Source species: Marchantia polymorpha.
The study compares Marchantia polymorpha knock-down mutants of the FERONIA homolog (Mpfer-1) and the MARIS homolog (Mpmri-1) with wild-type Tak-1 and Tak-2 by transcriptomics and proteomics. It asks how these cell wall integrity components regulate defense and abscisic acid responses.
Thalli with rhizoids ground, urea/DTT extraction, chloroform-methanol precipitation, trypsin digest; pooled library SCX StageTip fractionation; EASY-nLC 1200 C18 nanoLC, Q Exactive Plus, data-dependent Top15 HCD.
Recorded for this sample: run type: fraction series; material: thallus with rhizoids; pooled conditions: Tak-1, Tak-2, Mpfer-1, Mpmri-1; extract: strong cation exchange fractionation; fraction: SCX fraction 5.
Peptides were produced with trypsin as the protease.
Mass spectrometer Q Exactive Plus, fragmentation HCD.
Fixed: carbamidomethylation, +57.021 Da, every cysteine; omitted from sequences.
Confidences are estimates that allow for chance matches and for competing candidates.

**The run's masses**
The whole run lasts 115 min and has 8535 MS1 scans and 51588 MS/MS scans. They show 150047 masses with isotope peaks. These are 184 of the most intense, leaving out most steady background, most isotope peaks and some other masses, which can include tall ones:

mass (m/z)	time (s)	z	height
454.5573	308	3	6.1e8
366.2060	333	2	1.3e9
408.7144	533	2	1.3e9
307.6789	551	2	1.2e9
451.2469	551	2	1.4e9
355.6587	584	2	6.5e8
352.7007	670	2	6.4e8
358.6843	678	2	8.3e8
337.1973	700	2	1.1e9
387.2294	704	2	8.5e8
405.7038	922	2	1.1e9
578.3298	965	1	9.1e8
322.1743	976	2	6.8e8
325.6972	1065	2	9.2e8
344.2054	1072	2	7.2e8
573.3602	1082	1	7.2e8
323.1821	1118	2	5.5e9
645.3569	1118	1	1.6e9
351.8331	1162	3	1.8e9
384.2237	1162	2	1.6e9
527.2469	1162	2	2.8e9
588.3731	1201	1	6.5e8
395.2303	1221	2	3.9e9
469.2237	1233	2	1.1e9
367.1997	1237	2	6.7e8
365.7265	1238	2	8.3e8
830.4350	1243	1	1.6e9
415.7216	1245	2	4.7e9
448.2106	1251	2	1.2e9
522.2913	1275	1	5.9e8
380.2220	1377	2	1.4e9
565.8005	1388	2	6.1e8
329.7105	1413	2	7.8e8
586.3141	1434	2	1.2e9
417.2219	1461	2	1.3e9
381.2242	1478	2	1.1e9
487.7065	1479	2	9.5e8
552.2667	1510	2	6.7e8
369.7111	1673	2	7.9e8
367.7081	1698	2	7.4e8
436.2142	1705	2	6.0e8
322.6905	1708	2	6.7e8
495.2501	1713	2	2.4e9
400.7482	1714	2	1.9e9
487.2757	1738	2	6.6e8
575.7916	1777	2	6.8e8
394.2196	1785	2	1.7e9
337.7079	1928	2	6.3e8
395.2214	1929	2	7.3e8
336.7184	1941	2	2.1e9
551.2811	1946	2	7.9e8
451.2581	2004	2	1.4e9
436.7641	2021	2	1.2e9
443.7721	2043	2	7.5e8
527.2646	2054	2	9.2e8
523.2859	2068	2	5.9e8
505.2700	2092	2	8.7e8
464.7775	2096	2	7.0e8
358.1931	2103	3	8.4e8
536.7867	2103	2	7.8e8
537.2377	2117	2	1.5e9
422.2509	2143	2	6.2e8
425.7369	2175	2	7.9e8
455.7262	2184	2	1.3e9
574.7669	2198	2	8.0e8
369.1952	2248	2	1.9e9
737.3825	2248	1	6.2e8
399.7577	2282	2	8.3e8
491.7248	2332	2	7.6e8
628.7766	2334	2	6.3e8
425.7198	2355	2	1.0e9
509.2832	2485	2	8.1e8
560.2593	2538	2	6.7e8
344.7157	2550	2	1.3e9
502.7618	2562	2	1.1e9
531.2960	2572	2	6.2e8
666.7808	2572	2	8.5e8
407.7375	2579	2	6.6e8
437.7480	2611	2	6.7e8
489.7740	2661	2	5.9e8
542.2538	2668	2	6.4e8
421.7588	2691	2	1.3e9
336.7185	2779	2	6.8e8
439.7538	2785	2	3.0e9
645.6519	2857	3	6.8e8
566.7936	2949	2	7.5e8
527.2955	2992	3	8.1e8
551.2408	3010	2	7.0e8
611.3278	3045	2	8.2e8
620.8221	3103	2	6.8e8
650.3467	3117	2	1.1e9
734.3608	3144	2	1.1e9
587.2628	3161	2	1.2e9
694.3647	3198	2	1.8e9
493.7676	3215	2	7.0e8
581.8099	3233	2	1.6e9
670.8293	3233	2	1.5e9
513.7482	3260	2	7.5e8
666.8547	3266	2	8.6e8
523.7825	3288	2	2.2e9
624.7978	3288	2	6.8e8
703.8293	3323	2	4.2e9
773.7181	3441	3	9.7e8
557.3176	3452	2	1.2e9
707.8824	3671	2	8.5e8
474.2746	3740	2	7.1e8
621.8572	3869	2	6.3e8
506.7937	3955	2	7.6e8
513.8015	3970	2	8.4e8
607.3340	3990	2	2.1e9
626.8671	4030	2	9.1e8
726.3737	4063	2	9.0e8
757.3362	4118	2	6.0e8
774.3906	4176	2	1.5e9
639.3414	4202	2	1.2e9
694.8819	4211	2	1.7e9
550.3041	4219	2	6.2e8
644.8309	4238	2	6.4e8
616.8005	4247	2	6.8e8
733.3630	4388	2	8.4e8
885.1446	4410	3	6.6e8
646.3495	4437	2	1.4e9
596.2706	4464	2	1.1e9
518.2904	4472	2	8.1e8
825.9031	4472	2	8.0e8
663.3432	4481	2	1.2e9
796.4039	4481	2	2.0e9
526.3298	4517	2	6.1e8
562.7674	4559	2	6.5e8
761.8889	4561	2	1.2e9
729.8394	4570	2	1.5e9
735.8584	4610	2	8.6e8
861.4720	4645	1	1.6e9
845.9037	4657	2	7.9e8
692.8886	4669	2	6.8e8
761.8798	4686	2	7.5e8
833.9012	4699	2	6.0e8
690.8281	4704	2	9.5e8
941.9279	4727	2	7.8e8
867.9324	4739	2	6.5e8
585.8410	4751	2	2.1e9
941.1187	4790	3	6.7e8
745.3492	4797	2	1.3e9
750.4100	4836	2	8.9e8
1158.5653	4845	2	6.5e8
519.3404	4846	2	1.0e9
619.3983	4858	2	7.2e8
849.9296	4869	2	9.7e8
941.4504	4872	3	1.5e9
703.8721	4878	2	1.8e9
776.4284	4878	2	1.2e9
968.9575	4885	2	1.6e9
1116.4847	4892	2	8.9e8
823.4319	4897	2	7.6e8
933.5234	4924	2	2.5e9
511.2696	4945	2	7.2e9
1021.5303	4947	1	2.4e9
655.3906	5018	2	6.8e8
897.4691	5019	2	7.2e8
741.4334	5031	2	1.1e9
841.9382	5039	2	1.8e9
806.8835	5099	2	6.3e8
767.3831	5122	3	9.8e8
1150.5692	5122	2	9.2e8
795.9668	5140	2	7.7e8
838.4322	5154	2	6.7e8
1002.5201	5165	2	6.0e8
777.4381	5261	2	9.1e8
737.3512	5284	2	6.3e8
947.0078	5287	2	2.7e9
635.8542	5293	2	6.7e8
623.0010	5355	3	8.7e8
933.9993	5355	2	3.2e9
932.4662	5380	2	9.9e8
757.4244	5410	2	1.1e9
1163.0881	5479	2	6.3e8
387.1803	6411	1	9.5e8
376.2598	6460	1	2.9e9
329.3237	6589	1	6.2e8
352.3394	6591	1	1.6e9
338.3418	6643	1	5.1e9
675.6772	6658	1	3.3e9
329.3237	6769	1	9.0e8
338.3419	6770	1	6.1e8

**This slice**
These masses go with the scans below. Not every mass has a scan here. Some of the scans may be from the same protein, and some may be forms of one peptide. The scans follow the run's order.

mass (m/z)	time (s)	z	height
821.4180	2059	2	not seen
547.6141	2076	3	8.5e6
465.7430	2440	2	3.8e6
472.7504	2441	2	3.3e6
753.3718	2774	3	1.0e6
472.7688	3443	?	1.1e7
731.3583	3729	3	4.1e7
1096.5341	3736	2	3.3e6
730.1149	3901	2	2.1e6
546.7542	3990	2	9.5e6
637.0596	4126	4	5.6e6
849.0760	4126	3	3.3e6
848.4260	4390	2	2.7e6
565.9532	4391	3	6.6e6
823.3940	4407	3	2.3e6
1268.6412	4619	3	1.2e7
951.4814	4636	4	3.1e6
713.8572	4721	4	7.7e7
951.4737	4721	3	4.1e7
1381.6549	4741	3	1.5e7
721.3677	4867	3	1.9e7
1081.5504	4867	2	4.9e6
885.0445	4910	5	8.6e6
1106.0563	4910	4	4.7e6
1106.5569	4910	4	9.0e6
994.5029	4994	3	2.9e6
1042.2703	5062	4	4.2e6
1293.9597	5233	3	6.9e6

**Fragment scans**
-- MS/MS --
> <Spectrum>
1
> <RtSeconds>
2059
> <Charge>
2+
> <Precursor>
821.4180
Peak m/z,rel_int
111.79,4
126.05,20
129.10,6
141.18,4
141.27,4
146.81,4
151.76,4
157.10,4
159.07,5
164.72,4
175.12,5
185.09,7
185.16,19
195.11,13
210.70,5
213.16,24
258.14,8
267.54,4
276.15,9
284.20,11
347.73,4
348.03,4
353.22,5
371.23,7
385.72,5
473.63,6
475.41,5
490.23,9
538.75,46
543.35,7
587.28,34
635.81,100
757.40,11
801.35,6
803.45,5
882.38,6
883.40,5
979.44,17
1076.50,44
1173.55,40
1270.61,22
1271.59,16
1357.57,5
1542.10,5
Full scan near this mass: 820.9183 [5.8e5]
Best match: VIASPPPPPEQHDEK as its M+1 isotope (prob. 99%)
Ions assigned:
129.10: y1-18
157.10: int(SP-28)
159.07: int(AS)
185.09: int(SP)
185.16: a2
195.11: int(PP)
213.16: b2
258.14: y2-18
276.15: y2
284.20: b3
353.22: b4-18
371.23: b4
490.23: y8(2+)
538.75: y9(2+)
587.28: y10(2+)
635.81: y11(2+)
979.44: y8
1076.50: y9
1173.55: y10
1270.61: y11

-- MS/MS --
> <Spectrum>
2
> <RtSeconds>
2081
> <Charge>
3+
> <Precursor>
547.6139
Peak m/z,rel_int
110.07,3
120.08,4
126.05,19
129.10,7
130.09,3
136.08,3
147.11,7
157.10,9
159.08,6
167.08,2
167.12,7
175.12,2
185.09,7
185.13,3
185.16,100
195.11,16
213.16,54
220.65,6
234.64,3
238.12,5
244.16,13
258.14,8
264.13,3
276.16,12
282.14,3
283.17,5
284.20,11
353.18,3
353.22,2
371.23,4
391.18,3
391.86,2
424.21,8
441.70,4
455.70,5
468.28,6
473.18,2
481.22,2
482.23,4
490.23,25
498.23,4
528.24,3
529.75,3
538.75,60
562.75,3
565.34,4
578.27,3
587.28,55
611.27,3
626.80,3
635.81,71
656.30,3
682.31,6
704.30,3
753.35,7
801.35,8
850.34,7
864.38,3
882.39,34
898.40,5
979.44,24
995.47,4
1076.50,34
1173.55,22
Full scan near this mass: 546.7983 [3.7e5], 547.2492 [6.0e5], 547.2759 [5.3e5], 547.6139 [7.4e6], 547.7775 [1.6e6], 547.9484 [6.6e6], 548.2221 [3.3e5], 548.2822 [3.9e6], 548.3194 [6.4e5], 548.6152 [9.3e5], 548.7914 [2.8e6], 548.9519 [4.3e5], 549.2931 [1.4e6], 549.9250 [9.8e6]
Best match: VIASPPPPPEQHDEK (prob. 99%)
Ions assigned:
110.07: imm H
129.10: y1-18
130.09: y1-17
147.11: y1
157.10: int(SP-28)
159.08: int(AS)
167.08: int(SP-18)
167.12: int(PP-28)
185.09: int(SP)
185.16: a2
195.11: int(PP)
213.16: b2
258.14: y2-18
264.13: int(SPP-18)
276.16: y2
282.14: int(SPP)
284.20: b3
353.18: int(ASPP)
353.22: b4-18
371.23: b4
391.18: y3
441.70: y7(2+)
468.28: b5
481.22: y8-18(2+)
490.23: y8(2+)
528.24: y4
529.75: y9-18(2+)
538.75: y9(2+)
565.34: b6
587.28: y10(2+)
626.80: y11-18(2+)
635.81: y11(2+)
656.30: y5
704.30: int(PPEQHD)
864.38: y7-18
882.39: y7
979.44: y8
1076.50: y9
1173.55: y10

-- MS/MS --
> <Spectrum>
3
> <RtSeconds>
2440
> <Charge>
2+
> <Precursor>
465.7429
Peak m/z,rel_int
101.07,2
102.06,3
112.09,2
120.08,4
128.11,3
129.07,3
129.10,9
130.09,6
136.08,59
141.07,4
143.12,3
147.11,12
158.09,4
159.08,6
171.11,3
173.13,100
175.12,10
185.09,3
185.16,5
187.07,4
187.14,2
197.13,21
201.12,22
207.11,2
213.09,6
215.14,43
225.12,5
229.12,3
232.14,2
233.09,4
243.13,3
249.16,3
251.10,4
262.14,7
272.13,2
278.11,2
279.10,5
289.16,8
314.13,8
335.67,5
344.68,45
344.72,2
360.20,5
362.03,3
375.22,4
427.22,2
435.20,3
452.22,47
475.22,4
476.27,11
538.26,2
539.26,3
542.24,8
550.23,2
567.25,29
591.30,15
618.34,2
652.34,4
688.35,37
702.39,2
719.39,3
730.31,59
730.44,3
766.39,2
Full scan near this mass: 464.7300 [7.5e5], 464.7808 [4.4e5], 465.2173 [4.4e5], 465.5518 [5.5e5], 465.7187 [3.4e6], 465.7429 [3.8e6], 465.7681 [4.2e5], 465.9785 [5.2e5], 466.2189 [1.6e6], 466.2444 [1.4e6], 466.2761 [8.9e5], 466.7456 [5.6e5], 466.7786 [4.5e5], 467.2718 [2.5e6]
Best match: ELPDTLDK (prob. 99%)
Ions assigned:
102.06: a1
129.10: y1-18
130.09: y1-17
147.11: y1
215.14: a2
225.12: b2-18
243.13: b2
262.14: y2
314.13: int(PDT)
335.67: y6-18(2+)
344.68: y6(2+)
375.22: y3
427.22: int(LPDT)
476.27: y4
542.24: int(PDTLD)
591.30: y5
688.35: y6

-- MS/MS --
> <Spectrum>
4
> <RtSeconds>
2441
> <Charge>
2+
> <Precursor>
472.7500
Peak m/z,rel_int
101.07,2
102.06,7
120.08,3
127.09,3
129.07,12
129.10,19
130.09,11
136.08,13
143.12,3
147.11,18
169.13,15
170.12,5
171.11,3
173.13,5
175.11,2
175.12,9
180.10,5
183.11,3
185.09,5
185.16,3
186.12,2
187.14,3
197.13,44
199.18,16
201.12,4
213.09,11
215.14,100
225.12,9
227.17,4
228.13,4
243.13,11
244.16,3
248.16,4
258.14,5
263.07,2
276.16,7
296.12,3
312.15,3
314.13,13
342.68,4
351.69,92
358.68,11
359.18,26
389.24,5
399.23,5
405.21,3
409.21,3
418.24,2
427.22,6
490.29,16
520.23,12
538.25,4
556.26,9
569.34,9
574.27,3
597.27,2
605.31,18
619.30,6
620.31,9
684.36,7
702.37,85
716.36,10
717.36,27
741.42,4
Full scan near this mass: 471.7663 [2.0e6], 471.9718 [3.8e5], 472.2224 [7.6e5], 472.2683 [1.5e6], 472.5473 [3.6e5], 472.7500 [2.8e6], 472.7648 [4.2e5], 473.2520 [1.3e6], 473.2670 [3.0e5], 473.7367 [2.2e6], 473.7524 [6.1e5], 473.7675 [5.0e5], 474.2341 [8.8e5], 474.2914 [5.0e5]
Best match: ELPDTLEK (prob. 45%) or EIPDTLEK (prob. 45%)
Ions assigned (best match):
102.06: a1
129.10: y1-18
130.09: y1-17
147.11: y1
185.09: int(PD-28)
213.09: int(PD)
215.14: a2
225.12: b2-18
243.13: b2
258.14: y2-18
296.12: int(PDT-18)
314.13: int(PDT)
342.68: y6-18(2+)
351.69: y6(2+)
389.24: y3
399.23: y7-18(2+)
427.22: int(LPDT)
490.29: y4
538.25: b5-18
556.26: b5
605.31: y5
684.36: y6-18
702.37: y6

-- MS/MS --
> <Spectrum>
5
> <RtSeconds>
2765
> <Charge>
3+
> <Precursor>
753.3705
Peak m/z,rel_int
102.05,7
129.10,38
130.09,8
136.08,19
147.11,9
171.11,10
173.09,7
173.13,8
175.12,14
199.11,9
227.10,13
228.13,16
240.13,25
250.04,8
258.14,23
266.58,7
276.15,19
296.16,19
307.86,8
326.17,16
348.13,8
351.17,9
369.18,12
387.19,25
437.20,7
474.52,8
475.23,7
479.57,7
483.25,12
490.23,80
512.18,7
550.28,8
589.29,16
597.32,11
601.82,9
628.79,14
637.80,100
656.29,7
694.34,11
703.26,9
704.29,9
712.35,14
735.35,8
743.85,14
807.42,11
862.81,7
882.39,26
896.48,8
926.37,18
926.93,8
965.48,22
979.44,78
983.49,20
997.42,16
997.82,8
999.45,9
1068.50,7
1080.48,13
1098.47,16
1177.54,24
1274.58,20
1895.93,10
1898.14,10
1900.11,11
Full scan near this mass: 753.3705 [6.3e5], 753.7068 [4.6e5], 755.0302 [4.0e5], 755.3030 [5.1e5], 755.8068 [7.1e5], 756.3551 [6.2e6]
Best match: EKEPEVIASPPTPPEQHDEK as its M+1 isotope (prob. 99%)
Ions assigned:
102.05: a1
129.10: y1-18
130.09: y1-17
147.11: y1
171.11: int(PT-28)
199.11: int(PT)
227.10: int(EP)
240.13: b2-18
258.14: b2
276.15: y2
296.16: int(PPT)
326.17: int(PEV)
369.18: b3-18
387.19: b3
483.25: b9-18(2+)
490.23: y8(2+)
589.29: y10(2+)
597.32: int(PEVIAS)
628.79: y11-18(2+)
637.80: y11(2+)
656.29: y5
694.34: b6-18
704.29: int(PPEQHD)
712.35: b6
807.42: b7-18
882.39: y7
896.48: b8
965.48: b9-18
979.44: y8
983.49: b9
1080.48: y9
1177.54: y10
1274.58: y11

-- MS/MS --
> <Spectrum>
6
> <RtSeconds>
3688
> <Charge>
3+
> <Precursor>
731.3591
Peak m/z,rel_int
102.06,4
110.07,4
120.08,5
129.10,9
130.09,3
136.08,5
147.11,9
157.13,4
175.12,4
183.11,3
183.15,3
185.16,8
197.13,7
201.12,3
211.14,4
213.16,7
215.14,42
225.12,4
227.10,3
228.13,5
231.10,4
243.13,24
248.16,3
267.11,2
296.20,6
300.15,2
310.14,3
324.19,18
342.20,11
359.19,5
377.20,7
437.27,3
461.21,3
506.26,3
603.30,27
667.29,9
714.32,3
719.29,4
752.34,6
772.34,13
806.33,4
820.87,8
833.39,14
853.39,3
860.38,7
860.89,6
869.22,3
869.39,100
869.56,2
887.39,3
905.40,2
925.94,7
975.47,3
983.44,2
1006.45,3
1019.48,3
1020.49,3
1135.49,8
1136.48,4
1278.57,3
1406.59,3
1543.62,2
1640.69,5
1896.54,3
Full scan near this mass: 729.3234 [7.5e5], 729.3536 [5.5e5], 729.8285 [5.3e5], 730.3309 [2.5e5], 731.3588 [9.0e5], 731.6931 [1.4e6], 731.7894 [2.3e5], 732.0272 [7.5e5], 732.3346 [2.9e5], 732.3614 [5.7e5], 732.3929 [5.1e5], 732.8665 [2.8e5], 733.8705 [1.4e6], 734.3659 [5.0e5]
Best match: EIVLPPHEEESVTEPETEK (prob. 98%)
Ions assigned:
102.06: a1
110.07: imm H
129.10: y1-18
130.09: y1-17
147.11: y1
183.11: int(VT-18)
183.15: int(LP-28)
185.16: int(IV-28)
201.12: int(VT)
211.14: int(LP)
213.16: int(IV)
215.14: a2
225.12: b2-18
227.10: int(EP)
231.10: int(TE)
243.13: b2
267.11: int(HE)
324.19: b3-18
342.20: b3
359.19: y3-18
377.20: y3
437.27: b4-18
461.21: int(PPHE)
603.30: y5
714.32: y6-18
719.29: int(PPHEEE)
772.34: y13(2+)
820.87: y14(2+)
833.39: y7
860.38: y15-18(2+)
869.39: y15(2+)
925.94: y16(2+)
975.47: y17(2+)

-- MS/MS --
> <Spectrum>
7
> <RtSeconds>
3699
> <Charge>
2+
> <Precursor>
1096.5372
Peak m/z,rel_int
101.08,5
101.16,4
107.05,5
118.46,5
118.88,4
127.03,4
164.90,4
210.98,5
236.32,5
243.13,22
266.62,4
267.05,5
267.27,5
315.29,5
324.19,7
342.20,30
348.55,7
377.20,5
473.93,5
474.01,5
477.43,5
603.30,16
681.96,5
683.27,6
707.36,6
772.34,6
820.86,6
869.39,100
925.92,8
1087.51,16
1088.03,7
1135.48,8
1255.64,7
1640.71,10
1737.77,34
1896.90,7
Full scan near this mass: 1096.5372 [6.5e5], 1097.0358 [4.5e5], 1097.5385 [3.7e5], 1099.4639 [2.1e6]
The same neutral mass as scan 6, at another charge and at about the same time. Shared peaks include that scan's b2, b3, y3, y5, y13(2+), y14(2+), y15(2+) and y16(2+).
Best match: EIVLPPHEEESVTEPETEK (prob. 90%)
Ions assigned:
243.13: b2
324.19: b3-18
342.20: b3
377.20: y3
603.30: y5
772.34: y13(2+)
820.86: y14(2+)
869.39: y15(2+)
925.92: y16(2+)
1087.51: prec-18(2+)
1088.03: prec-17(2+)
1640.71: y14
1737.77: y15

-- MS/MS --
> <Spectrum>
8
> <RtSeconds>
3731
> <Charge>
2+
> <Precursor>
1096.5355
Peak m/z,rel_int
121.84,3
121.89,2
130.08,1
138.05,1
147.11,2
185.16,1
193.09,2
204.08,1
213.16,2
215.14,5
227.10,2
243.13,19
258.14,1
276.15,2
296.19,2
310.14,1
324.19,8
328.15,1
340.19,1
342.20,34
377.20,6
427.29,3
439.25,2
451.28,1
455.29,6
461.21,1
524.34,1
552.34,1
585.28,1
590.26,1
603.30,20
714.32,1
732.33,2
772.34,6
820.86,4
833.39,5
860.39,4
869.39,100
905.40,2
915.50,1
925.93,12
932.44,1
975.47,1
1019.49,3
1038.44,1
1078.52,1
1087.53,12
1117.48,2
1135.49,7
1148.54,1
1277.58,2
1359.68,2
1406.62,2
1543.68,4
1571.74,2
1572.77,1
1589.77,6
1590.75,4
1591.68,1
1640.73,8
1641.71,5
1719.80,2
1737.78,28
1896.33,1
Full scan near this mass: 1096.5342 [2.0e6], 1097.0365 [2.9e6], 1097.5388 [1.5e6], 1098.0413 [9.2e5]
The same neutral mass as scan 6, at another charge. Recurring here: scan 6's y3, y5, y7, y13(2+), y14(2+), y15(2+), y16(2+) and y17(2+).
Best match: EIVLPPHEEESVTEPETEK (prob. 99%)
Ions assigned:
130.08: y1-17
147.11: y1
185.16: int(IV-28)
213.16: int(IV)
215.14: a2
227.10: int(EP)
243.13: b2
258.14: y2-18
276.15: y2
324.19: b3-18
328.15: int(TEP)
342.20: b3
377.20: y3
427.29: a4
455.29: b4
524.34: a5
552.34: b5
585.28: y5-18
590.26: int(PPHEE)
603.30: y5
714.32: y6-18
732.33: y6
772.34: y13(2+)
820.86: y14(2+)
833.39: y7
860.39: y15-18(2+)
869.39: y15(2+)
915.50: b8
925.93: y16(2+)
975.47: y17(2+)
1019.49: y9
1087.53: prec-18(2+)
1148.54: y10
1277.58: y11
1359.68: b12
1406.62: y12
1543.68: y13
1571.74: b14-18
1589.77: b14
1640.73: y14
1737.78: y15

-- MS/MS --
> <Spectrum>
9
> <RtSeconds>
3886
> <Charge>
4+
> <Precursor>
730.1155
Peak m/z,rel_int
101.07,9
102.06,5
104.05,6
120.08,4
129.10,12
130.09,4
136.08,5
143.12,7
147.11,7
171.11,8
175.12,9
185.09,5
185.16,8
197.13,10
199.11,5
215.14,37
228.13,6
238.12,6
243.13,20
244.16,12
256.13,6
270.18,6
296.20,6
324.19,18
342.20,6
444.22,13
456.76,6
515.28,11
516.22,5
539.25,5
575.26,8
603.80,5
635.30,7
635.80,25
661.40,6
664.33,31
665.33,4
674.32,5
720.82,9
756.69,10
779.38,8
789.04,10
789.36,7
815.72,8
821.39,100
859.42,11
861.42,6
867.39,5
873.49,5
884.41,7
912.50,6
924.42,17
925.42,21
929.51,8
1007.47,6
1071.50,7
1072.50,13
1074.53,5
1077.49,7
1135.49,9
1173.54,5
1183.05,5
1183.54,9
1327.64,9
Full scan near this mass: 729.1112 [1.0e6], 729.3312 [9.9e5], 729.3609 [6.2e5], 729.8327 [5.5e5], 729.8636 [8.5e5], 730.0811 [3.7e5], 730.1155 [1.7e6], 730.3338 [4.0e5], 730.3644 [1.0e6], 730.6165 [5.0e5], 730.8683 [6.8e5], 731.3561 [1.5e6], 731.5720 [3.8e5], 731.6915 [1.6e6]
Best match: EIVLPPHEEESVTEPETEKEVPSSPK as its M+1 isotope (prob. 90%)
Ions assigned:
102.06: a1
129.10: y1-18
130.09: y1-17
147.11: y1
185.09: int(PS)
197.13: int(VP)
215.14: a2
243.13: b2
244.16: y2
324.19: b3-18
342.20: b3
515.28: y5
664.33: y12(2+)
756.69: y20(3+)
779.38: y14(2+)
789.04: y21(3+)
821.39: y22(3+)
1183.05: y21(2+)
1183.54: y21(2+)+i

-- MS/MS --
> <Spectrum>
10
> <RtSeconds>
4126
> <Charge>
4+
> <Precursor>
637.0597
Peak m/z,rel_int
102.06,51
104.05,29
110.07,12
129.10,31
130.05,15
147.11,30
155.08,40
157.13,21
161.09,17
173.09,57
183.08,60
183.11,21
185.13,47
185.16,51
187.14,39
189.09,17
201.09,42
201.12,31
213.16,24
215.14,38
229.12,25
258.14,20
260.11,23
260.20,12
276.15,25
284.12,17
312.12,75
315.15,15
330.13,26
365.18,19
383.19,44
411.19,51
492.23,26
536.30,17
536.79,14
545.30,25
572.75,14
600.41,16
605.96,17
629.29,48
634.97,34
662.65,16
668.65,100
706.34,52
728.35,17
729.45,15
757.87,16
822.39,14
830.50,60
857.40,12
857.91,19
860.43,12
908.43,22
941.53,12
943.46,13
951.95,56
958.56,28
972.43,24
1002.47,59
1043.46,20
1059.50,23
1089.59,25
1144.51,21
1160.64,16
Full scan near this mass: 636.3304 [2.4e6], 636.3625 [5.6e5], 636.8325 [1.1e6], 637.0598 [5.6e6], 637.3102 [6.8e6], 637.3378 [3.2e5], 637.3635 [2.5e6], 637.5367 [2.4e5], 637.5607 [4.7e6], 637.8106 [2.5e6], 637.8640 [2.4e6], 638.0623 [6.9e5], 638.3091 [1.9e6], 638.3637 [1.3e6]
Best match: EAEVITSTAEKELTADEVHSEEK (prob. 99%)
Ions assigned:
102.06: a1
110.07: imm H
129.10: y1-18
147.11: y1
161.09: int(TS-28)
173.09: a2
183.08: b2-18
185.16: int(VI-28)
187.14: int(IT-28)
189.09: int(TS)
201.09: b2
201.12: int(EV-28)
213.16: int(VI)
215.14: int(IT)
229.12: int(EV)
258.14: y2-18
276.15: y2
312.12: b3-18
315.15: y5(2+)
330.13: b3
411.19: b4-18
492.23: y4
572.75: y10(2+)
605.96: y16(3+)
629.29: y5
634.97: y17(3+)
668.65: y18(3+)
706.34: y19(3+)
728.35: y6
757.87: y13(2+)
822.39: y14(2+)
857.40: y7
857.91: y15(2+)
908.43: y16(2+)
951.95: y17(2+)
972.43: y8
1002.47: y18(2+)
1043.46: y9
1144.51: y10
Probable second peptide in the scan: IAMQTEGAVILK, 2+, precursor 637.36. Ions: b2 185.13, y2 260.20, y6 600.41, y7 729.45, y8 830.50, y9 958.56, y10 1089.59, y11 1160.64

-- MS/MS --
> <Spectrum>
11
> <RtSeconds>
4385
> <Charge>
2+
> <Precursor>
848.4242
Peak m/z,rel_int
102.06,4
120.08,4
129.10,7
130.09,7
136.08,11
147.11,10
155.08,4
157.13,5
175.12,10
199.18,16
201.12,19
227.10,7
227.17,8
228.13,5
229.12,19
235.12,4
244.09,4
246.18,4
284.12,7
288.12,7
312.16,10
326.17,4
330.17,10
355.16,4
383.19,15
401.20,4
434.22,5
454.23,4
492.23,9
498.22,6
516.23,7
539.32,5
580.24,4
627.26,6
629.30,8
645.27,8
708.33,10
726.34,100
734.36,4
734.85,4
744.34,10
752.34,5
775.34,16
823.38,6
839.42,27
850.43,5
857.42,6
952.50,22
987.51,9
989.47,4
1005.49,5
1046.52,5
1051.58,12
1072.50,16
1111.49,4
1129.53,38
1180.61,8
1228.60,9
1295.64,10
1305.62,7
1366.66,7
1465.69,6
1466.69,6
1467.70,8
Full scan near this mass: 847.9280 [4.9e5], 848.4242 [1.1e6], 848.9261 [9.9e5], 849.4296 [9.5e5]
Best match: DLTADEVLIPHSEEK (prob. 99%)
Ions assigned:
102.06: imm E
129.10: y1-18
130.09: y1-17
147.11: y1
199.18: int(LI-28)
201.12: a2
227.17: int(LI)
229.12: b2
235.12: int(PH)
288.12: int(TAD)
312.16: b3-18
330.17: b3
383.19: b4-18
401.20: b4
492.23: y4
498.22: b5-18
516.23: b5
580.24: int(PHSEE)
627.26: b6-18
629.30: y5
645.27: b6
708.33: y6-18
726.34: y6
734.36: y13(2+)
744.34: b7
839.42: y7
857.42: b8
952.50: y8
1051.58: y9
1180.61: y10
1295.64: y11

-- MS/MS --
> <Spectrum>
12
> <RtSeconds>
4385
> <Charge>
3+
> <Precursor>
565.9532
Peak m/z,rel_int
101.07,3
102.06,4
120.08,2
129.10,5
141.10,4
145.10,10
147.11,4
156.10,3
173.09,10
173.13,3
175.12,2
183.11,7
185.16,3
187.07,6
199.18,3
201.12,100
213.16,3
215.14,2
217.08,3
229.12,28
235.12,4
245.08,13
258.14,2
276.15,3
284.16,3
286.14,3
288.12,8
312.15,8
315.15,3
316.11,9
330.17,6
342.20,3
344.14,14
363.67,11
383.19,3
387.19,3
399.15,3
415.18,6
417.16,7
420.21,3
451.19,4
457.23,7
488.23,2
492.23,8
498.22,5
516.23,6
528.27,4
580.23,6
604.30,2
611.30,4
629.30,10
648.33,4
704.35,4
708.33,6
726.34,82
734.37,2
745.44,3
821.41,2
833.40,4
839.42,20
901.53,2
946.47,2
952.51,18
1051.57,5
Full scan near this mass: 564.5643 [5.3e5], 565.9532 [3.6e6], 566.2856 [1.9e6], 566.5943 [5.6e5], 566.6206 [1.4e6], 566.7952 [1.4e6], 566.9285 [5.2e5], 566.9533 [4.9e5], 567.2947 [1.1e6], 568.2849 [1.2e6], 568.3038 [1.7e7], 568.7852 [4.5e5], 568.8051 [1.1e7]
Same neutral mass as scan 11, at another charge and at about the same time. The peaks in common include that scan's b5, y1, y4, y6, y7, y8, y9 and y13(2+).
Best match: DLTADEVLIPHSEEK (prob. 99%)
Ions assigned:
102.06: imm E
129.10: y1-18
145.10: int(TA-28)
147.11: y1
173.09: int(TA)
185.16: int(VL-28)
187.07: int(AD)
201.12: a2
213.16: int(VL)
215.14: int(LT)
217.08: int(SE)
229.12: b2
235.12: int(PH)
245.08: int(DE)
258.14: y2-18
276.15: y2
288.12: int(TAD)
312.15: b3-18
315.15: y5(2+)
316.11: int(ADE)
330.17: b3
342.20: int(EVL)
344.14: int(DEV)
363.67: y6(2+)
383.19: b4-18
387.19: y3-18
415.18: int(ADEV)
417.16: int(TADE)
420.21: y7(2+)
451.19: int(PHSE)
457.23: int(DEVL)
488.23: a5
492.23: y4
498.22: b5-18
516.23: b5
580.23: int(PHSEE)
648.33: y11(2+)
708.33: y6-18
726.34: y6
734.37: y13(2+)
821.41: y7-18
839.42: y7
952.51: y8
1051.57: y9

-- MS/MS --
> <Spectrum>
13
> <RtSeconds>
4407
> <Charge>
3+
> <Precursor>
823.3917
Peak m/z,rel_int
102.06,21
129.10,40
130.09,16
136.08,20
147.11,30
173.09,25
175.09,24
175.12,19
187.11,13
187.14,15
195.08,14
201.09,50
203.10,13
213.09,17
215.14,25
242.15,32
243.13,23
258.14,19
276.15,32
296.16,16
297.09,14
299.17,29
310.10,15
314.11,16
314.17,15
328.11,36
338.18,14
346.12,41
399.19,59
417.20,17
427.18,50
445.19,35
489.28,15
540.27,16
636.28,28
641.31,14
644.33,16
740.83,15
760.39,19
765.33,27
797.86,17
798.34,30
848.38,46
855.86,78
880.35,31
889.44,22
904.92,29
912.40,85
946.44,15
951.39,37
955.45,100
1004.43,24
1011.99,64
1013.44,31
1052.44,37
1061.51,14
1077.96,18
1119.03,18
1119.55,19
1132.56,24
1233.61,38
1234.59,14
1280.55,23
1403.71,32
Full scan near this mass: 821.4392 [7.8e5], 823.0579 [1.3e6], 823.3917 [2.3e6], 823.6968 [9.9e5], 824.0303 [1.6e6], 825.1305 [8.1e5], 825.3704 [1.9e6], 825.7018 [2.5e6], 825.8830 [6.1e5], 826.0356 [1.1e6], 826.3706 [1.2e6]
Best match: ETDVITLTADKDLTADEGSSEEK as its M+1 isotope (prob. 99%)
Ions assigned:
102.06: a1
129.10: y1-18
130.09: y1-17
147.11: y1
173.09: int(TA)
187.14: int(IT-28)
203.10: y3(2+)
213.09: b2-18
215.14: int(IT)
258.14: y2-18
276.15: y2
328.11: b3-18
346.12: b3
417.20: a4
427.18: b4-18
445.19: b4
540.27: b5-18
636.28: y6
641.31: b6-18
765.33: y7
797.86: y15(2+)
848.38: y16(2+)
880.35: y8
904.92: y17(2+)
946.44: y18-18(2+)
951.39: y9
955.45: y18(2+)
1011.99: y19(2+)
1052.44: y10
1119.03: y21(2+)
1280.55: y12

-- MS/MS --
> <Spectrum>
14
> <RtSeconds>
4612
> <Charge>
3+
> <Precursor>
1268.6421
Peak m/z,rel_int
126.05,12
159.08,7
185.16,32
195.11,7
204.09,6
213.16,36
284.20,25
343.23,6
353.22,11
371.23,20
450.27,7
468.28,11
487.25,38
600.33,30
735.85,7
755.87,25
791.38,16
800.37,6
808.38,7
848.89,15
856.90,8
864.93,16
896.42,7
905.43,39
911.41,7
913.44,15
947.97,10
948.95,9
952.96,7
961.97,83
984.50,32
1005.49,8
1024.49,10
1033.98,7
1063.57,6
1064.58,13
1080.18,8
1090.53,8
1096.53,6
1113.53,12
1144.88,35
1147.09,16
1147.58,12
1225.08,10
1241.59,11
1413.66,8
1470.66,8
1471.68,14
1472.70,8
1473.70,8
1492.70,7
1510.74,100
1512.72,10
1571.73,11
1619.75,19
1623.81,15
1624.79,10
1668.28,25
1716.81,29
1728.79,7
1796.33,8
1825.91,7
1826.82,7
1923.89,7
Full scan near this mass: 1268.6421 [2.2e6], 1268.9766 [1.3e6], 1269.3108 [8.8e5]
Best match: VIASPPPPPEQHDEKETVDILPTAQEPTADLPQDK as its M+1 isotope (prob. 90%)
Ions assigned:
159.08: int(AS)
185.16: a2
195.11: int(PP)
213.16: b2
284.20: b3
343.23: a4
353.22: b4-18
371.23: b4
450.27: b5-18
468.28: b5
487.25: y4
600.33: y5
755.87: y14(2+)
984.50: y9
1090.53: b20(2+)
1113.53: y10
1147.09: b21(2+)
1241.59: y11
1510.74: y14
1623.81: y15

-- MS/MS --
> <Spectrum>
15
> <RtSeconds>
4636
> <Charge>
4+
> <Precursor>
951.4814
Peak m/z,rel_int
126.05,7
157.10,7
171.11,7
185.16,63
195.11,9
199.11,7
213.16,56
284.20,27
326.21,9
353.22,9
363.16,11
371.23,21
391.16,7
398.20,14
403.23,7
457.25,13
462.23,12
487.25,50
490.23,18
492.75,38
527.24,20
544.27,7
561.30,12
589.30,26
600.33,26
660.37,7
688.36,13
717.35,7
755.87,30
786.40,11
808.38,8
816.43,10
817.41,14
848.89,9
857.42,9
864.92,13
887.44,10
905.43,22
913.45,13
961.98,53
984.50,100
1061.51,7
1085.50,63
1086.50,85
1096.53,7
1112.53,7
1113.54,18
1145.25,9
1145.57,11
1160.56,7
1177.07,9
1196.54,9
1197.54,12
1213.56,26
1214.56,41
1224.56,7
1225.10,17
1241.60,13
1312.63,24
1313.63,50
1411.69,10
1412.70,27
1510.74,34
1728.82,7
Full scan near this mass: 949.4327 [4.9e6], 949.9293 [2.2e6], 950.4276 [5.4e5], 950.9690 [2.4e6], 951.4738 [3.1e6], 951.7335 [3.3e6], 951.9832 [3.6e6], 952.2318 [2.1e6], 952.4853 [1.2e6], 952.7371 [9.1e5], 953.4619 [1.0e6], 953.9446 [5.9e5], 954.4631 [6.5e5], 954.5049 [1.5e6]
Relative to scan 2, this peptide measures about 2162.08 Da heavier. Shared peaks include that scan's b2, b3 and b4.
Best match: VIASPPPPPEQHDEKETVDILPTAQEPTADLPQDK (prob. 90%)
Ions assigned:
171.11: int(PT-28)
185.16: a2
195.11: int(PP)
199.11: int(PT)
213.16: b2
284.20: b3
353.22: b4-18
371.23: b4
398.20: int(PTAQ)
487.25: y4
492.75: y9(2+)
527.24: int(PTAQE)
600.33: y5
755.87: y14(2+)
786.40: y7
887.44: y8
984.50: y9
1112.53: y30(3+)
1113.54: y10
1224.56: y11-17
1241.60: y11
1312.63: y12
1510.74: y14

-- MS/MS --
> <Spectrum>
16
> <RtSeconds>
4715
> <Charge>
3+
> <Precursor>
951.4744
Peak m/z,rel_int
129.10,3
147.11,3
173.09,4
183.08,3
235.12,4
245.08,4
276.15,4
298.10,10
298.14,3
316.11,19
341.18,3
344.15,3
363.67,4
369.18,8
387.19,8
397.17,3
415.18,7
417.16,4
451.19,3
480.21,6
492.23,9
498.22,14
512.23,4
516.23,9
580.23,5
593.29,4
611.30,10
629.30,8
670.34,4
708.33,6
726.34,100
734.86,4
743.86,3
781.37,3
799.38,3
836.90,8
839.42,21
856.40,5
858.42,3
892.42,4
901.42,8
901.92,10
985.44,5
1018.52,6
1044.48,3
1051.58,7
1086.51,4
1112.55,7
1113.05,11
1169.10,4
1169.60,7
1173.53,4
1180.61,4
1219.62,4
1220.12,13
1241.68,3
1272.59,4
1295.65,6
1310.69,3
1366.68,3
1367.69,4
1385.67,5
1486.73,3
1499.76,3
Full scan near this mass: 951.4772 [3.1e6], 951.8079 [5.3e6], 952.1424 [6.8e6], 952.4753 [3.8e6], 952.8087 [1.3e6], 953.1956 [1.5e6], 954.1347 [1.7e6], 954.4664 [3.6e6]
Against scan 12, this peptide measures about 1156.56 Da heavier. Shared peaks include scan 12's y1, y2, y4, y6, y6(2+), y7 and y9. Moved by the same mass: that scan's b2 to 1385.67 (b13 here), b3 to 1486.73 (b14 here).
Best match: EADVTISTPDKDLTADEVLIPHSEEK (prob. 99%)
Ions assigned:
129.10: y1-18
147.11: y1
173.09: a2
183.08: b2-18
235.12: int(PH)
245.08: int(DE)
276.15: y2
298.10: b3-18
316.11: b3
341.18: int(PDK)
344.15: int(DEV)
363.67: y6(2+)
387.19: y3-18
397.17: b4-18
415.18: b4
417.16: int(TADE)
451.19: int(PHSE)
492.23: y4
498.22: b5-18
516.23: b5
580.23: int(PHSEE)
611.30: b6-18
670.34: int(PDKDLT)
708.33: y6-18
726.34: y6
734.86: b14-18(2+)
743.86: b14(2+)
799.38: b8-18
836.90: b16(2+)
839.42: y7
892.42: b17-18(2+)
901.42: b17(2+)
901.92: b17(2+)+i
1018.52: y18(2+)
1051.58: y9
1112.55: b21(2+)
1113.05: b21(2+)+i
1169.10: y21(2+)
1169.60: y21(2+)+i
1180.61: y10
1219.62: y22(2+)
1272.59: b12
1295.65: y11
1366.68: y12
1367.69: y12+i
1385.67: b13
1486.73: b14

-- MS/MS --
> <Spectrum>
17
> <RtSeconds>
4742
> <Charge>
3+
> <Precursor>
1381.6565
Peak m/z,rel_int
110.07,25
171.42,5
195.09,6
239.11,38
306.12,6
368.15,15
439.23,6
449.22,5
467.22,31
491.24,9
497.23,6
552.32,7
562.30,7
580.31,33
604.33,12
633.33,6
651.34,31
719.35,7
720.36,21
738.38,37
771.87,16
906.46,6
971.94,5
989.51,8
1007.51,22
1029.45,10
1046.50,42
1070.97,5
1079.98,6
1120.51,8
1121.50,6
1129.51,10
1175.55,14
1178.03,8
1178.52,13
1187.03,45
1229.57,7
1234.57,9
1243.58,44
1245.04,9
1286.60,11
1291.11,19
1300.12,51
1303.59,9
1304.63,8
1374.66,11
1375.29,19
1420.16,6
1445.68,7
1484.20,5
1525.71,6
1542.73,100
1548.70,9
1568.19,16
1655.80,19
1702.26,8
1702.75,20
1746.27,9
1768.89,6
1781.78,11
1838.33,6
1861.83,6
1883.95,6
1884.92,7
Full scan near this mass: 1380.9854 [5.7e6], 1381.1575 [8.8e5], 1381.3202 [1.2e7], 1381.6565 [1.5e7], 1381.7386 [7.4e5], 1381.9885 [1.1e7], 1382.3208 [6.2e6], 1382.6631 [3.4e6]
Best match: HTEVIASPATPAEQHDEEDTVDILPAAQEPTEDLTQDK as its M+2 isotope (prob. 99%)
Ions assigned:
110.07: imm H
239.11: b2
368.15: b3
439.23: a4
449.22: b4-18
467.22: b4
491.24: y4
497.23: int(PAAQE)
552.32: a5
562.30: b5-18
580.31: b5
604.33: y5
633.33: b6-18
651.34: b6
719.35: y6
720.36: b7-18
738.38: b7
771.87: y14(2+)
906.46: b9
971.94: b18(2+)
989.51: b10-18
1007.51: b10
1029.45: b19(2+)
1046.50: y9
1070.97: b20-18(2+)
1079.98: b20(2+)
1120.51: b21-18(2+)
1129.51: b21(2+)
1175.55: y10
1178.03: b22-18(2+)
1178.52: b22-17(2+)
1187.03: b22(2+)
1234.57: b23-18(2+)
1243.58: b23(2+)
1286.60: y23(2+)
1291.11: b24-18(2+)
1300.12: b24(2+)
1303.59: y11
1304.63: b13
1375.29: prec-17(3+)
1445.68: y13
1525.71: y14-17
1542.73: y14
1655.80: y15
1768.89: y16

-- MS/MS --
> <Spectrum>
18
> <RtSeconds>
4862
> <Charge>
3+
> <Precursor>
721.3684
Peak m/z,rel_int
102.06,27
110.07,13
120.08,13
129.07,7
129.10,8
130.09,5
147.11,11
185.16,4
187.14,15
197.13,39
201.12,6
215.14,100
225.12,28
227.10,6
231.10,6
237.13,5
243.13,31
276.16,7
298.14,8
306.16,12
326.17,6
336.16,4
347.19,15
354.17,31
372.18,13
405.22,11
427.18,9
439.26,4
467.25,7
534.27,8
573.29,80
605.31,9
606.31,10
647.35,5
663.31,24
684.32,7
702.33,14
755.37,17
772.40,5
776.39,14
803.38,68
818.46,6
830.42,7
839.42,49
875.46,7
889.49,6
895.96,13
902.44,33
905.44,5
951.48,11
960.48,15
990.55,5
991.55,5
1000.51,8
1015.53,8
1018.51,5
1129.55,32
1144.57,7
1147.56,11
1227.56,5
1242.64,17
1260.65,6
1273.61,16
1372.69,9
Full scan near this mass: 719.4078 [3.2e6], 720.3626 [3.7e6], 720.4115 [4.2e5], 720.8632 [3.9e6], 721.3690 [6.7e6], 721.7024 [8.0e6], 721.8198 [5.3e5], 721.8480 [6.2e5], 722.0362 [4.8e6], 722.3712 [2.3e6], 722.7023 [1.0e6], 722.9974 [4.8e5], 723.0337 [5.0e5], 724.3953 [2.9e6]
Best match: EIELPAHVEEIVTEPEAEK (prob. 99%)
Ions assigned:
102.06: a1
110.07: imm H
129.10: y1-18
130.09: y1-17
147.11: y1
201.12: int(VT)
215.14: a2
225.12: b2-18
227.10: int(EP)
231.10: int(TE)
237.13: int(HV)
243.13: b2
276.16: y2
298.14: int(PEA)
306.16: int(PAH)
347.19: y3
354.17: b3-18
372.18: b3
405.22: int(PAHV)
427.18: int(EPEA)
467.25: b4-18
534.27: int(PAHVE)
573.29: y5
663.31: int(PAHVEE)
684.32: y6-18
702.33: y6
755.37: y13(2+)
772.40: b7-18
803.38: y7
830.42: y15-18(2+)
839.42: y15(2+)
895.96: y16(2+)
902.44: y8
951.48: y17-18(2+)
960.48: y17(2+)
1000.51: b9-18
1015.53: y9
1018.51: b9
1129.55: b10-18
1144.57: y10
1147.56: b10
1242.64: b11-18
1260.65: b11
1273.61: y11
1372.69: y12

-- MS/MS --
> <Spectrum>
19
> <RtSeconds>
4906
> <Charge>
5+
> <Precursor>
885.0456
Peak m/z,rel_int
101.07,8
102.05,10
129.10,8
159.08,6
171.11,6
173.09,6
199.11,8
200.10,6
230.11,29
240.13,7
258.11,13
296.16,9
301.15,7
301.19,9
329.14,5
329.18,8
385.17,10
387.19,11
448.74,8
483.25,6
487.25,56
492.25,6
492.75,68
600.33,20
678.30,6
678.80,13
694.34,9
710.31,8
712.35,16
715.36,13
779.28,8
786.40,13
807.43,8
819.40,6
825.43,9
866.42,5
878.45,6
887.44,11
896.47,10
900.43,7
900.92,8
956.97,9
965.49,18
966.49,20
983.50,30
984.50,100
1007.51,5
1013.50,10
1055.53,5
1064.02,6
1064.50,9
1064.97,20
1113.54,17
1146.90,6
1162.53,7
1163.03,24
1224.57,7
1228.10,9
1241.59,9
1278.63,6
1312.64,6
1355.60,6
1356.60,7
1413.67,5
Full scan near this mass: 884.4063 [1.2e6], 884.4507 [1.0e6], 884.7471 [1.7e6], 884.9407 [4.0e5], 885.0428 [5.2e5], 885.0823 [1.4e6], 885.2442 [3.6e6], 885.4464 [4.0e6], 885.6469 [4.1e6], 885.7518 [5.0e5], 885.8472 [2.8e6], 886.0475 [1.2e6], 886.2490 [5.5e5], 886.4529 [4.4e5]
Best match: EKEPEVIASPPTPPEQHDEKDTVDILLTAQEPTADLPQDK (prob. 90%)
Ions assigned:
101.07: imm Q
102.05: a1
129.10: y1-18
159.08: int(AS)
171.11: int(PT-28)
173.09: int(TA)
199.11: int(PT)
200.10: int(AQ)
230.11: int(EQ-28)
240.13: b2-18
258.11: int(EQ)
296.16: int(PPT)
301.15: int(TAQ)
329.14: int(AQE)
385.17: int(PTAD)
387.19: b3
448.74: b8(2+)
483.25: b9-18(2+)
487.25: y4
492.25: b9(2+)
492.75: y9(2+)
600.33: y5
694.34: b6-18
712.35: b6
715.36: y6
786.40: y7
807.43: b7-18
825.43: b7
887.44: y8
896.47: b8
965.49: b9-18
966.49: b9-18+i
983.50: b9
984.50: y9
1113.54: y10
1146.90: y31(3+)
1224.57: y11-17
1241.59: y11
1312.64: y12
1413.67: y13

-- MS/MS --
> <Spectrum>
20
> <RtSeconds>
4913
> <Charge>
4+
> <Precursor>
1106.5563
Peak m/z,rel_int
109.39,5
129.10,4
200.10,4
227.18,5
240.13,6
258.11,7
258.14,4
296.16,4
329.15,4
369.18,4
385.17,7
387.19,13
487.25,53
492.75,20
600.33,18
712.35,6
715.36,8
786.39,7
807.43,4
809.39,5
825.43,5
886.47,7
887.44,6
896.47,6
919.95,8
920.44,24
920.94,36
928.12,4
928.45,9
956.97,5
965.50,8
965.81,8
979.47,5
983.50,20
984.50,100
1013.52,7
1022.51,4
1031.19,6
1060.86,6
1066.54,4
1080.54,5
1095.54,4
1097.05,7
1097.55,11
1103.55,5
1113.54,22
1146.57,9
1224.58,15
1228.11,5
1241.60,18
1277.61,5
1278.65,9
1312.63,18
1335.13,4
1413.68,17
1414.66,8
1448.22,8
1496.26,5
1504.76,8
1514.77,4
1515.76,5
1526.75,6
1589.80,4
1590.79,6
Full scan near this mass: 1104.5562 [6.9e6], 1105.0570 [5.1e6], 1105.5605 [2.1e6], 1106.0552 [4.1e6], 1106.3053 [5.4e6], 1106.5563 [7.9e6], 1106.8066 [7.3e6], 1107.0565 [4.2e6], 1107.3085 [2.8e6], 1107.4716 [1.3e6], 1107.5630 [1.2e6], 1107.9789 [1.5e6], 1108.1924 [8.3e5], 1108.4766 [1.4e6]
Best match: EKEPEVIASPPTPPEQHDEKDTVDILLTAQEPTADLPQDK as its M+2 isotope (prob. 99%)
Ions assigned:
129.10: y1-18
200.10: int(AQ)
227.18: int(IL)
240.13: b2-18
258.11: int(EQ)
258.14: b2
296.16: int(PPT)
329.15: int(AQE)
369.18: b3-18
385.17: int(PTAD)
387.19: b3
487.25: y4
492.75: y9(2+)
600.33: y5
712.35: b6
715.36: y6
786.39: y7
807.43: b7-18
825.43: b7
887.44: y8
896.47: b8
928.12: b25(3+)
928.45: b25(3+)+i
965.50: b9-18
965.81: b26(3+)
983.50: b9
984.50: y9
1060.86: b29(3+)
1095.54: y10-18
1103.55: b30(3+)
1113.54: y10
1146.57: b31(3+)
1224.58: y11-17
1241.60: y11
1277.61: b23(2+)
1278.65: b12
1312.63: y12
1335.13: b24(2+)
1413.68: y13
1448.22: b26(2+)
1504.76: b27(2+)
1526.75: y14
1590.79: b29(2+)

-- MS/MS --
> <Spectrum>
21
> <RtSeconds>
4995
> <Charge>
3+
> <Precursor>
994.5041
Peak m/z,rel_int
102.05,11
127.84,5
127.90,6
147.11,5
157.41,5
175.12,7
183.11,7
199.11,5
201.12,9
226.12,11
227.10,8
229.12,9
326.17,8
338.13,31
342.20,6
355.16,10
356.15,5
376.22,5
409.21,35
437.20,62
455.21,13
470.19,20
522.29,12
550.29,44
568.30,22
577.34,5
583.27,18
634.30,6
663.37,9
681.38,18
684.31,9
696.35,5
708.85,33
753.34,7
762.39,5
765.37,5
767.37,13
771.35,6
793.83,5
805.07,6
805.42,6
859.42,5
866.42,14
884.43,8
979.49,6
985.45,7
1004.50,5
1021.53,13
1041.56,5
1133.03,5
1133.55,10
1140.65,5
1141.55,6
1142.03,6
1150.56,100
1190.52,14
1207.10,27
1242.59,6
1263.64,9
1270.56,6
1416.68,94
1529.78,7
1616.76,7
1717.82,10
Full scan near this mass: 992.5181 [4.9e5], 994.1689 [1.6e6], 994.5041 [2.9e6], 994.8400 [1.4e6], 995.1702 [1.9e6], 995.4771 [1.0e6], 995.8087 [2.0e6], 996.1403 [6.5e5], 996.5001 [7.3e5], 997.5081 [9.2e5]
Best match: EPEVILPQEDITSIPADEEIKEEASAK as its M+1 isotope (prob. 99%)
Ions assigned:
102.05: a1
147.11: y1
199.11: a2
201.12: y2-17
226.12: int(PQ)
227.10: b2
229.12: int(EV)
326.17: int(PEV)
338.13: b3-18
342.20: int(EVI)
355.16: int(PQE)
356.15: b3
376.22: y4
437.20: b4-18
455.21: b4
470.19: int(PQED)
550.29: b5-18
568.30: b5
583.27: int(PQEDI)
634.30: y6
663.37: b6-18
681.38: b6
708.85: y13(2+)
762.39: y7
765.37: y14(2+)
859.42: y16(2+)
1133.55: y10
1141.55: y21-18(2+)
1142.03: y21-17(2+)
1150.56: b10
1207.10: y22(2+)
1263.64: b11
1416.68: y13
1529.78: y14
1717.82: y16

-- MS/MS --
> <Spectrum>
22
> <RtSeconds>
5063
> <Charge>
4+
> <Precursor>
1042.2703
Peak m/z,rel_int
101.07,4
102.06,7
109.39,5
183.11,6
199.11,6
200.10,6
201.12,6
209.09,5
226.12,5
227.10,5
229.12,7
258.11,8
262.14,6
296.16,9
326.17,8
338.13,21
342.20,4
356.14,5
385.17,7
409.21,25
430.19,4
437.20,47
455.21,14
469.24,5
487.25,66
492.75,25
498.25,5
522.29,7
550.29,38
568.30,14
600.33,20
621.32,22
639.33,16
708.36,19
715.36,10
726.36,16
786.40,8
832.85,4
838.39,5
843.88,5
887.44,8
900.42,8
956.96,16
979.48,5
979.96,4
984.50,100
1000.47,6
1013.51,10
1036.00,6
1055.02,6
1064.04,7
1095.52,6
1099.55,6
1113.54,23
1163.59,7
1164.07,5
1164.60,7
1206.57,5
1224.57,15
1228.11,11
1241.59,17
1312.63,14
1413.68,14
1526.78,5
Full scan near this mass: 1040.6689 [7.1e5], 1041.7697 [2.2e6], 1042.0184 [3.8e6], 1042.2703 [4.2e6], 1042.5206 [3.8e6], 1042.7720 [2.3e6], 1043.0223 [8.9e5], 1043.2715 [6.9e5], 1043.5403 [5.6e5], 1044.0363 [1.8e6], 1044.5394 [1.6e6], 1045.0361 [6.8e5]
Best match: EPEVIASPPTPPEQHDEKDTVDILLTAQEPTADLPQDK as its M+2 isotope (prob. 99%)
Ions assigned:
101.07: imm Q
102.06: a1
183.11: int(TV-18)
199.11: a2
200.10: int(AQ)
201.12: int(TV)
209.09: b2-18
226.12: int(PQ)
227.10: b2
229.12: int(EV)
258.11: int(EQ)
262.14: y2
296.16: int(PPT)
326.17: int(PEV)
338.13: b3-18
342.20: int(EVI)
356.14: b3
385.17: int(PTAD)
430.19: int(TAQE)
437.20: b4-18
455.21: b4
469.24: y4-18
487.25: y4
492.75: y9(2+)
498.25: int(PTADL)
550.29: b5-18
568.30: b5
600.33: y5
621.32: b6-18
639.33: b6
708.36: b7-18
715.36: y6
726.36: b7
786.40: y7
887.44: y8
984.50: y9
1095.52: y10-18
1113.54: y10
1206.57: b22(2+)
1224.57: y11-17
1241.59: y11
1312.63: y12
1413.68: y13
1526.78: y14

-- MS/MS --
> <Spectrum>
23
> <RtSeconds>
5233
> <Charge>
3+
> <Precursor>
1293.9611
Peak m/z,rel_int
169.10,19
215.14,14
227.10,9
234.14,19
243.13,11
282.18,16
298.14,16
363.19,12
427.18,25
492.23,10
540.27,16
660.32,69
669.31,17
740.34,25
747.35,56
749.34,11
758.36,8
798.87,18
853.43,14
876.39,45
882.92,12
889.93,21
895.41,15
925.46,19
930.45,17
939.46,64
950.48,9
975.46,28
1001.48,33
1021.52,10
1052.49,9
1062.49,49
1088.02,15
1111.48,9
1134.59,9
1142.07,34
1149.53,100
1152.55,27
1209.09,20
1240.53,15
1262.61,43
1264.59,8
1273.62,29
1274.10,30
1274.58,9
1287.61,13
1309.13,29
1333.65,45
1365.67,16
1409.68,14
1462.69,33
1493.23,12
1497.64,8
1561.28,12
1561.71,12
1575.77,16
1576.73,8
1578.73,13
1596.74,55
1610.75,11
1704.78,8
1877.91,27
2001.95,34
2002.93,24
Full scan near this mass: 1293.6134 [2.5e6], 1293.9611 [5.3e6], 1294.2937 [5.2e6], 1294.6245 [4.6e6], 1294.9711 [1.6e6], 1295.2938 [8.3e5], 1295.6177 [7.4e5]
Best match: ELTADEVHSEEKEVPALPEAELEALSSVESPAEESK as its M+1 isotope (prob. 99%)
Ions assigned:
169.10: int(PA)
215.14: a2
227.10: int(PE)
234.14: y2
243.13: b2
282.18: int(PAL)
298.14: int(PEA)
363.19: y3
427.18: int(PEAE)
492.23: y4
540.27: int(PEAEL)
660.32: y6
669.31: int(PEAELE)
740.34: b7-18
747.35: y7
749.34: b13(2+)
758.36: b7
798.87: b14(2+)
876.39: y8
882.92: b16(2+)
895.41: b8
930.45: b17-18(2+)
939.46: b17(2+)
975.46: y9
1001.48: y19(2+)
1062.49: y10
1088.02: b20(2+)
1111.48: b10
1142.07: y22(2+)
1149.53: y11
1152.55: b21(2+)
1209.09: b22(2+)
1240.53: b11
1262.61: y12
1273.62: b23(2+)
1287.61: prec-18(3+)
1309.13: b24(2+)
1333.65: y13
1365.67: b25(2+)
1462.69: y14
1493.23: b28-18(2+)
1575.77: y15
1578.73: b14-18
1596.74: b14
1877.91: b17
2001.95: y19

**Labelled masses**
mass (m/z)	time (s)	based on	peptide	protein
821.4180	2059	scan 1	VIASPPPPPEQHDEK as its M+1 isotope	Uncharacterized protein (A0A2R6WKH0)
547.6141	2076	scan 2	VIASPPPPPEQHDEK	Uncharacterized protein (A0A2R6WKH0)
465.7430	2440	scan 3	ELPDTLDK	Uncharacterized protein (A0A2R6WKH0)
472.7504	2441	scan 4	ELPDTLEK (I or L uncertain)	Uncharacterized protein (A0A2R6WKH0)
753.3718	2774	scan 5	EKEPEVIASPPTPPEQHDEK as its M+1 isotope	Uncharacterized protein (A0A2R6WKH0)
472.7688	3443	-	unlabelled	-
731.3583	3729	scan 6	EIVLPPHEEESVTEPETEK	Uncharacterized protein (A0A2R6WKH0)
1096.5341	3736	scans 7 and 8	EIVLPPHEEESVTEPETEK	Uncharacterized protein (A0A2R6WKH0)
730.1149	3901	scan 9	EIVLPPHEEESVTEPETEKEVPSSPK as its M+1 isotope	Uncharacterized protein (A0A2R6WKH0)
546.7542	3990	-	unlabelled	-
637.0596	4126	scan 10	EAEVITSTAEKELTADEVHSEEK	Uncharacterized protein (A0A2R6WKH0)
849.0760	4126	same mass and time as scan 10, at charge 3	EAEVITSTAEKELTADEVHSEEK	Uncharacterized protein (A0A2R6WKH0)
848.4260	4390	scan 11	DLTADEVLIPHSEEK	Uncharacterized protein (A0A2R6WKH0)
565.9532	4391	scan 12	DLTADEVLIPHSEEK	Uncharacterized protein (A0A2R6WKH0)
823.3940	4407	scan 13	ETDVITLTADKDLTADEGSSEEK as its M+1 isotope	Uncharacterized protein (A0A2R6WKH0)
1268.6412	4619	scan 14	VIASPPPPPEQHDEKETVDILPTAQEPTADLPQDK as its M+1 isotope	Uncharacterized protein (A0A2R6WKH0)
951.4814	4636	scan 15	VIASPPPPPEQHDEKETVDILPTAQEPTADLPQDK	Uncharacterized protein (A0A2R6WKH0)
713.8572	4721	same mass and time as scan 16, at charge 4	EADVTISTPDKDLTADEVLIPHSEEK	Uncharacterized protein (A0A2R6WKH0)
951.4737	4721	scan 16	EADVTISTPDKDLTADEVLIPHSEEK	Uncharacterized protein (A0A2R6WKH0)
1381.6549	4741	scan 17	HTEVIASPATPAEQHDEEDTVDILPAAQEPTEDLTQDK as its M+2 isotope	Uncharacterized protein (A0A2R6WKH0)
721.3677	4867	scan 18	EIELPAHVEEIVTEPEAEK	Uncharacterized protein (A0A2R6WKH0)
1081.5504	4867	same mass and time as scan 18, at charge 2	EIELPAHVEEIVTEPEAEK	Uncharacterized protein (A0A2R6WKH0)
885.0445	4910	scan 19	EKEPEVIASPPTPPEQHDEKDTVDILLTAQEPTADLPQDK	Uncharacterized protein (A0A2R6WKH0)
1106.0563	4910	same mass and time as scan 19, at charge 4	EKEPEVIASPPTPPEQHDEKDTVDILLTAQEPTADLPQDK	Uncharacterized protein (A0A2R6WKH0)
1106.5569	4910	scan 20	EKEPEVIASPPTPPEQHDEKDTVDILLTAQEPTADLPQDK as its M+2 isotope	Uncharacterized protein (A0A2R6WKH0)
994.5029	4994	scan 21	EPEVILPQEDITSIPADEEIKEEASAK as its M+1 isotope	Uncharacterized protein (A0A2R6WKH0)
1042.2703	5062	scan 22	EPEVIASPPTPPEQHDEKDTVDILLTAQEPTADLPQDK as its M+2 isotope	Uncharacterized protein (A0A2R6WKH0)
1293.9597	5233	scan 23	ELTADEVHSEEKEVPALPEAELEALSSVESPAEESK as its M+1 isotope	Uncharacterized protein (A0A2R6WKH0)

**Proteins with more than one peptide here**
- Scans 1, 2, 3, 4, 5, 6, 7, 8, 9, 10, 11, 12, 13, 14, 15, 16, 17, 18, 19, 20, 21, 22 and 23: 17 peptides of Uncharacterized protein (MARPO_0081s0068, A0A2R6WKH0). These scans cover residues 1235-1260, 1296-1338, 1557-1564, 2260-2282, 2315-2352, 2398-2416, 2459-2485, 2539-2578, 2625-2650 and 2713-2759 of its 9934 residues.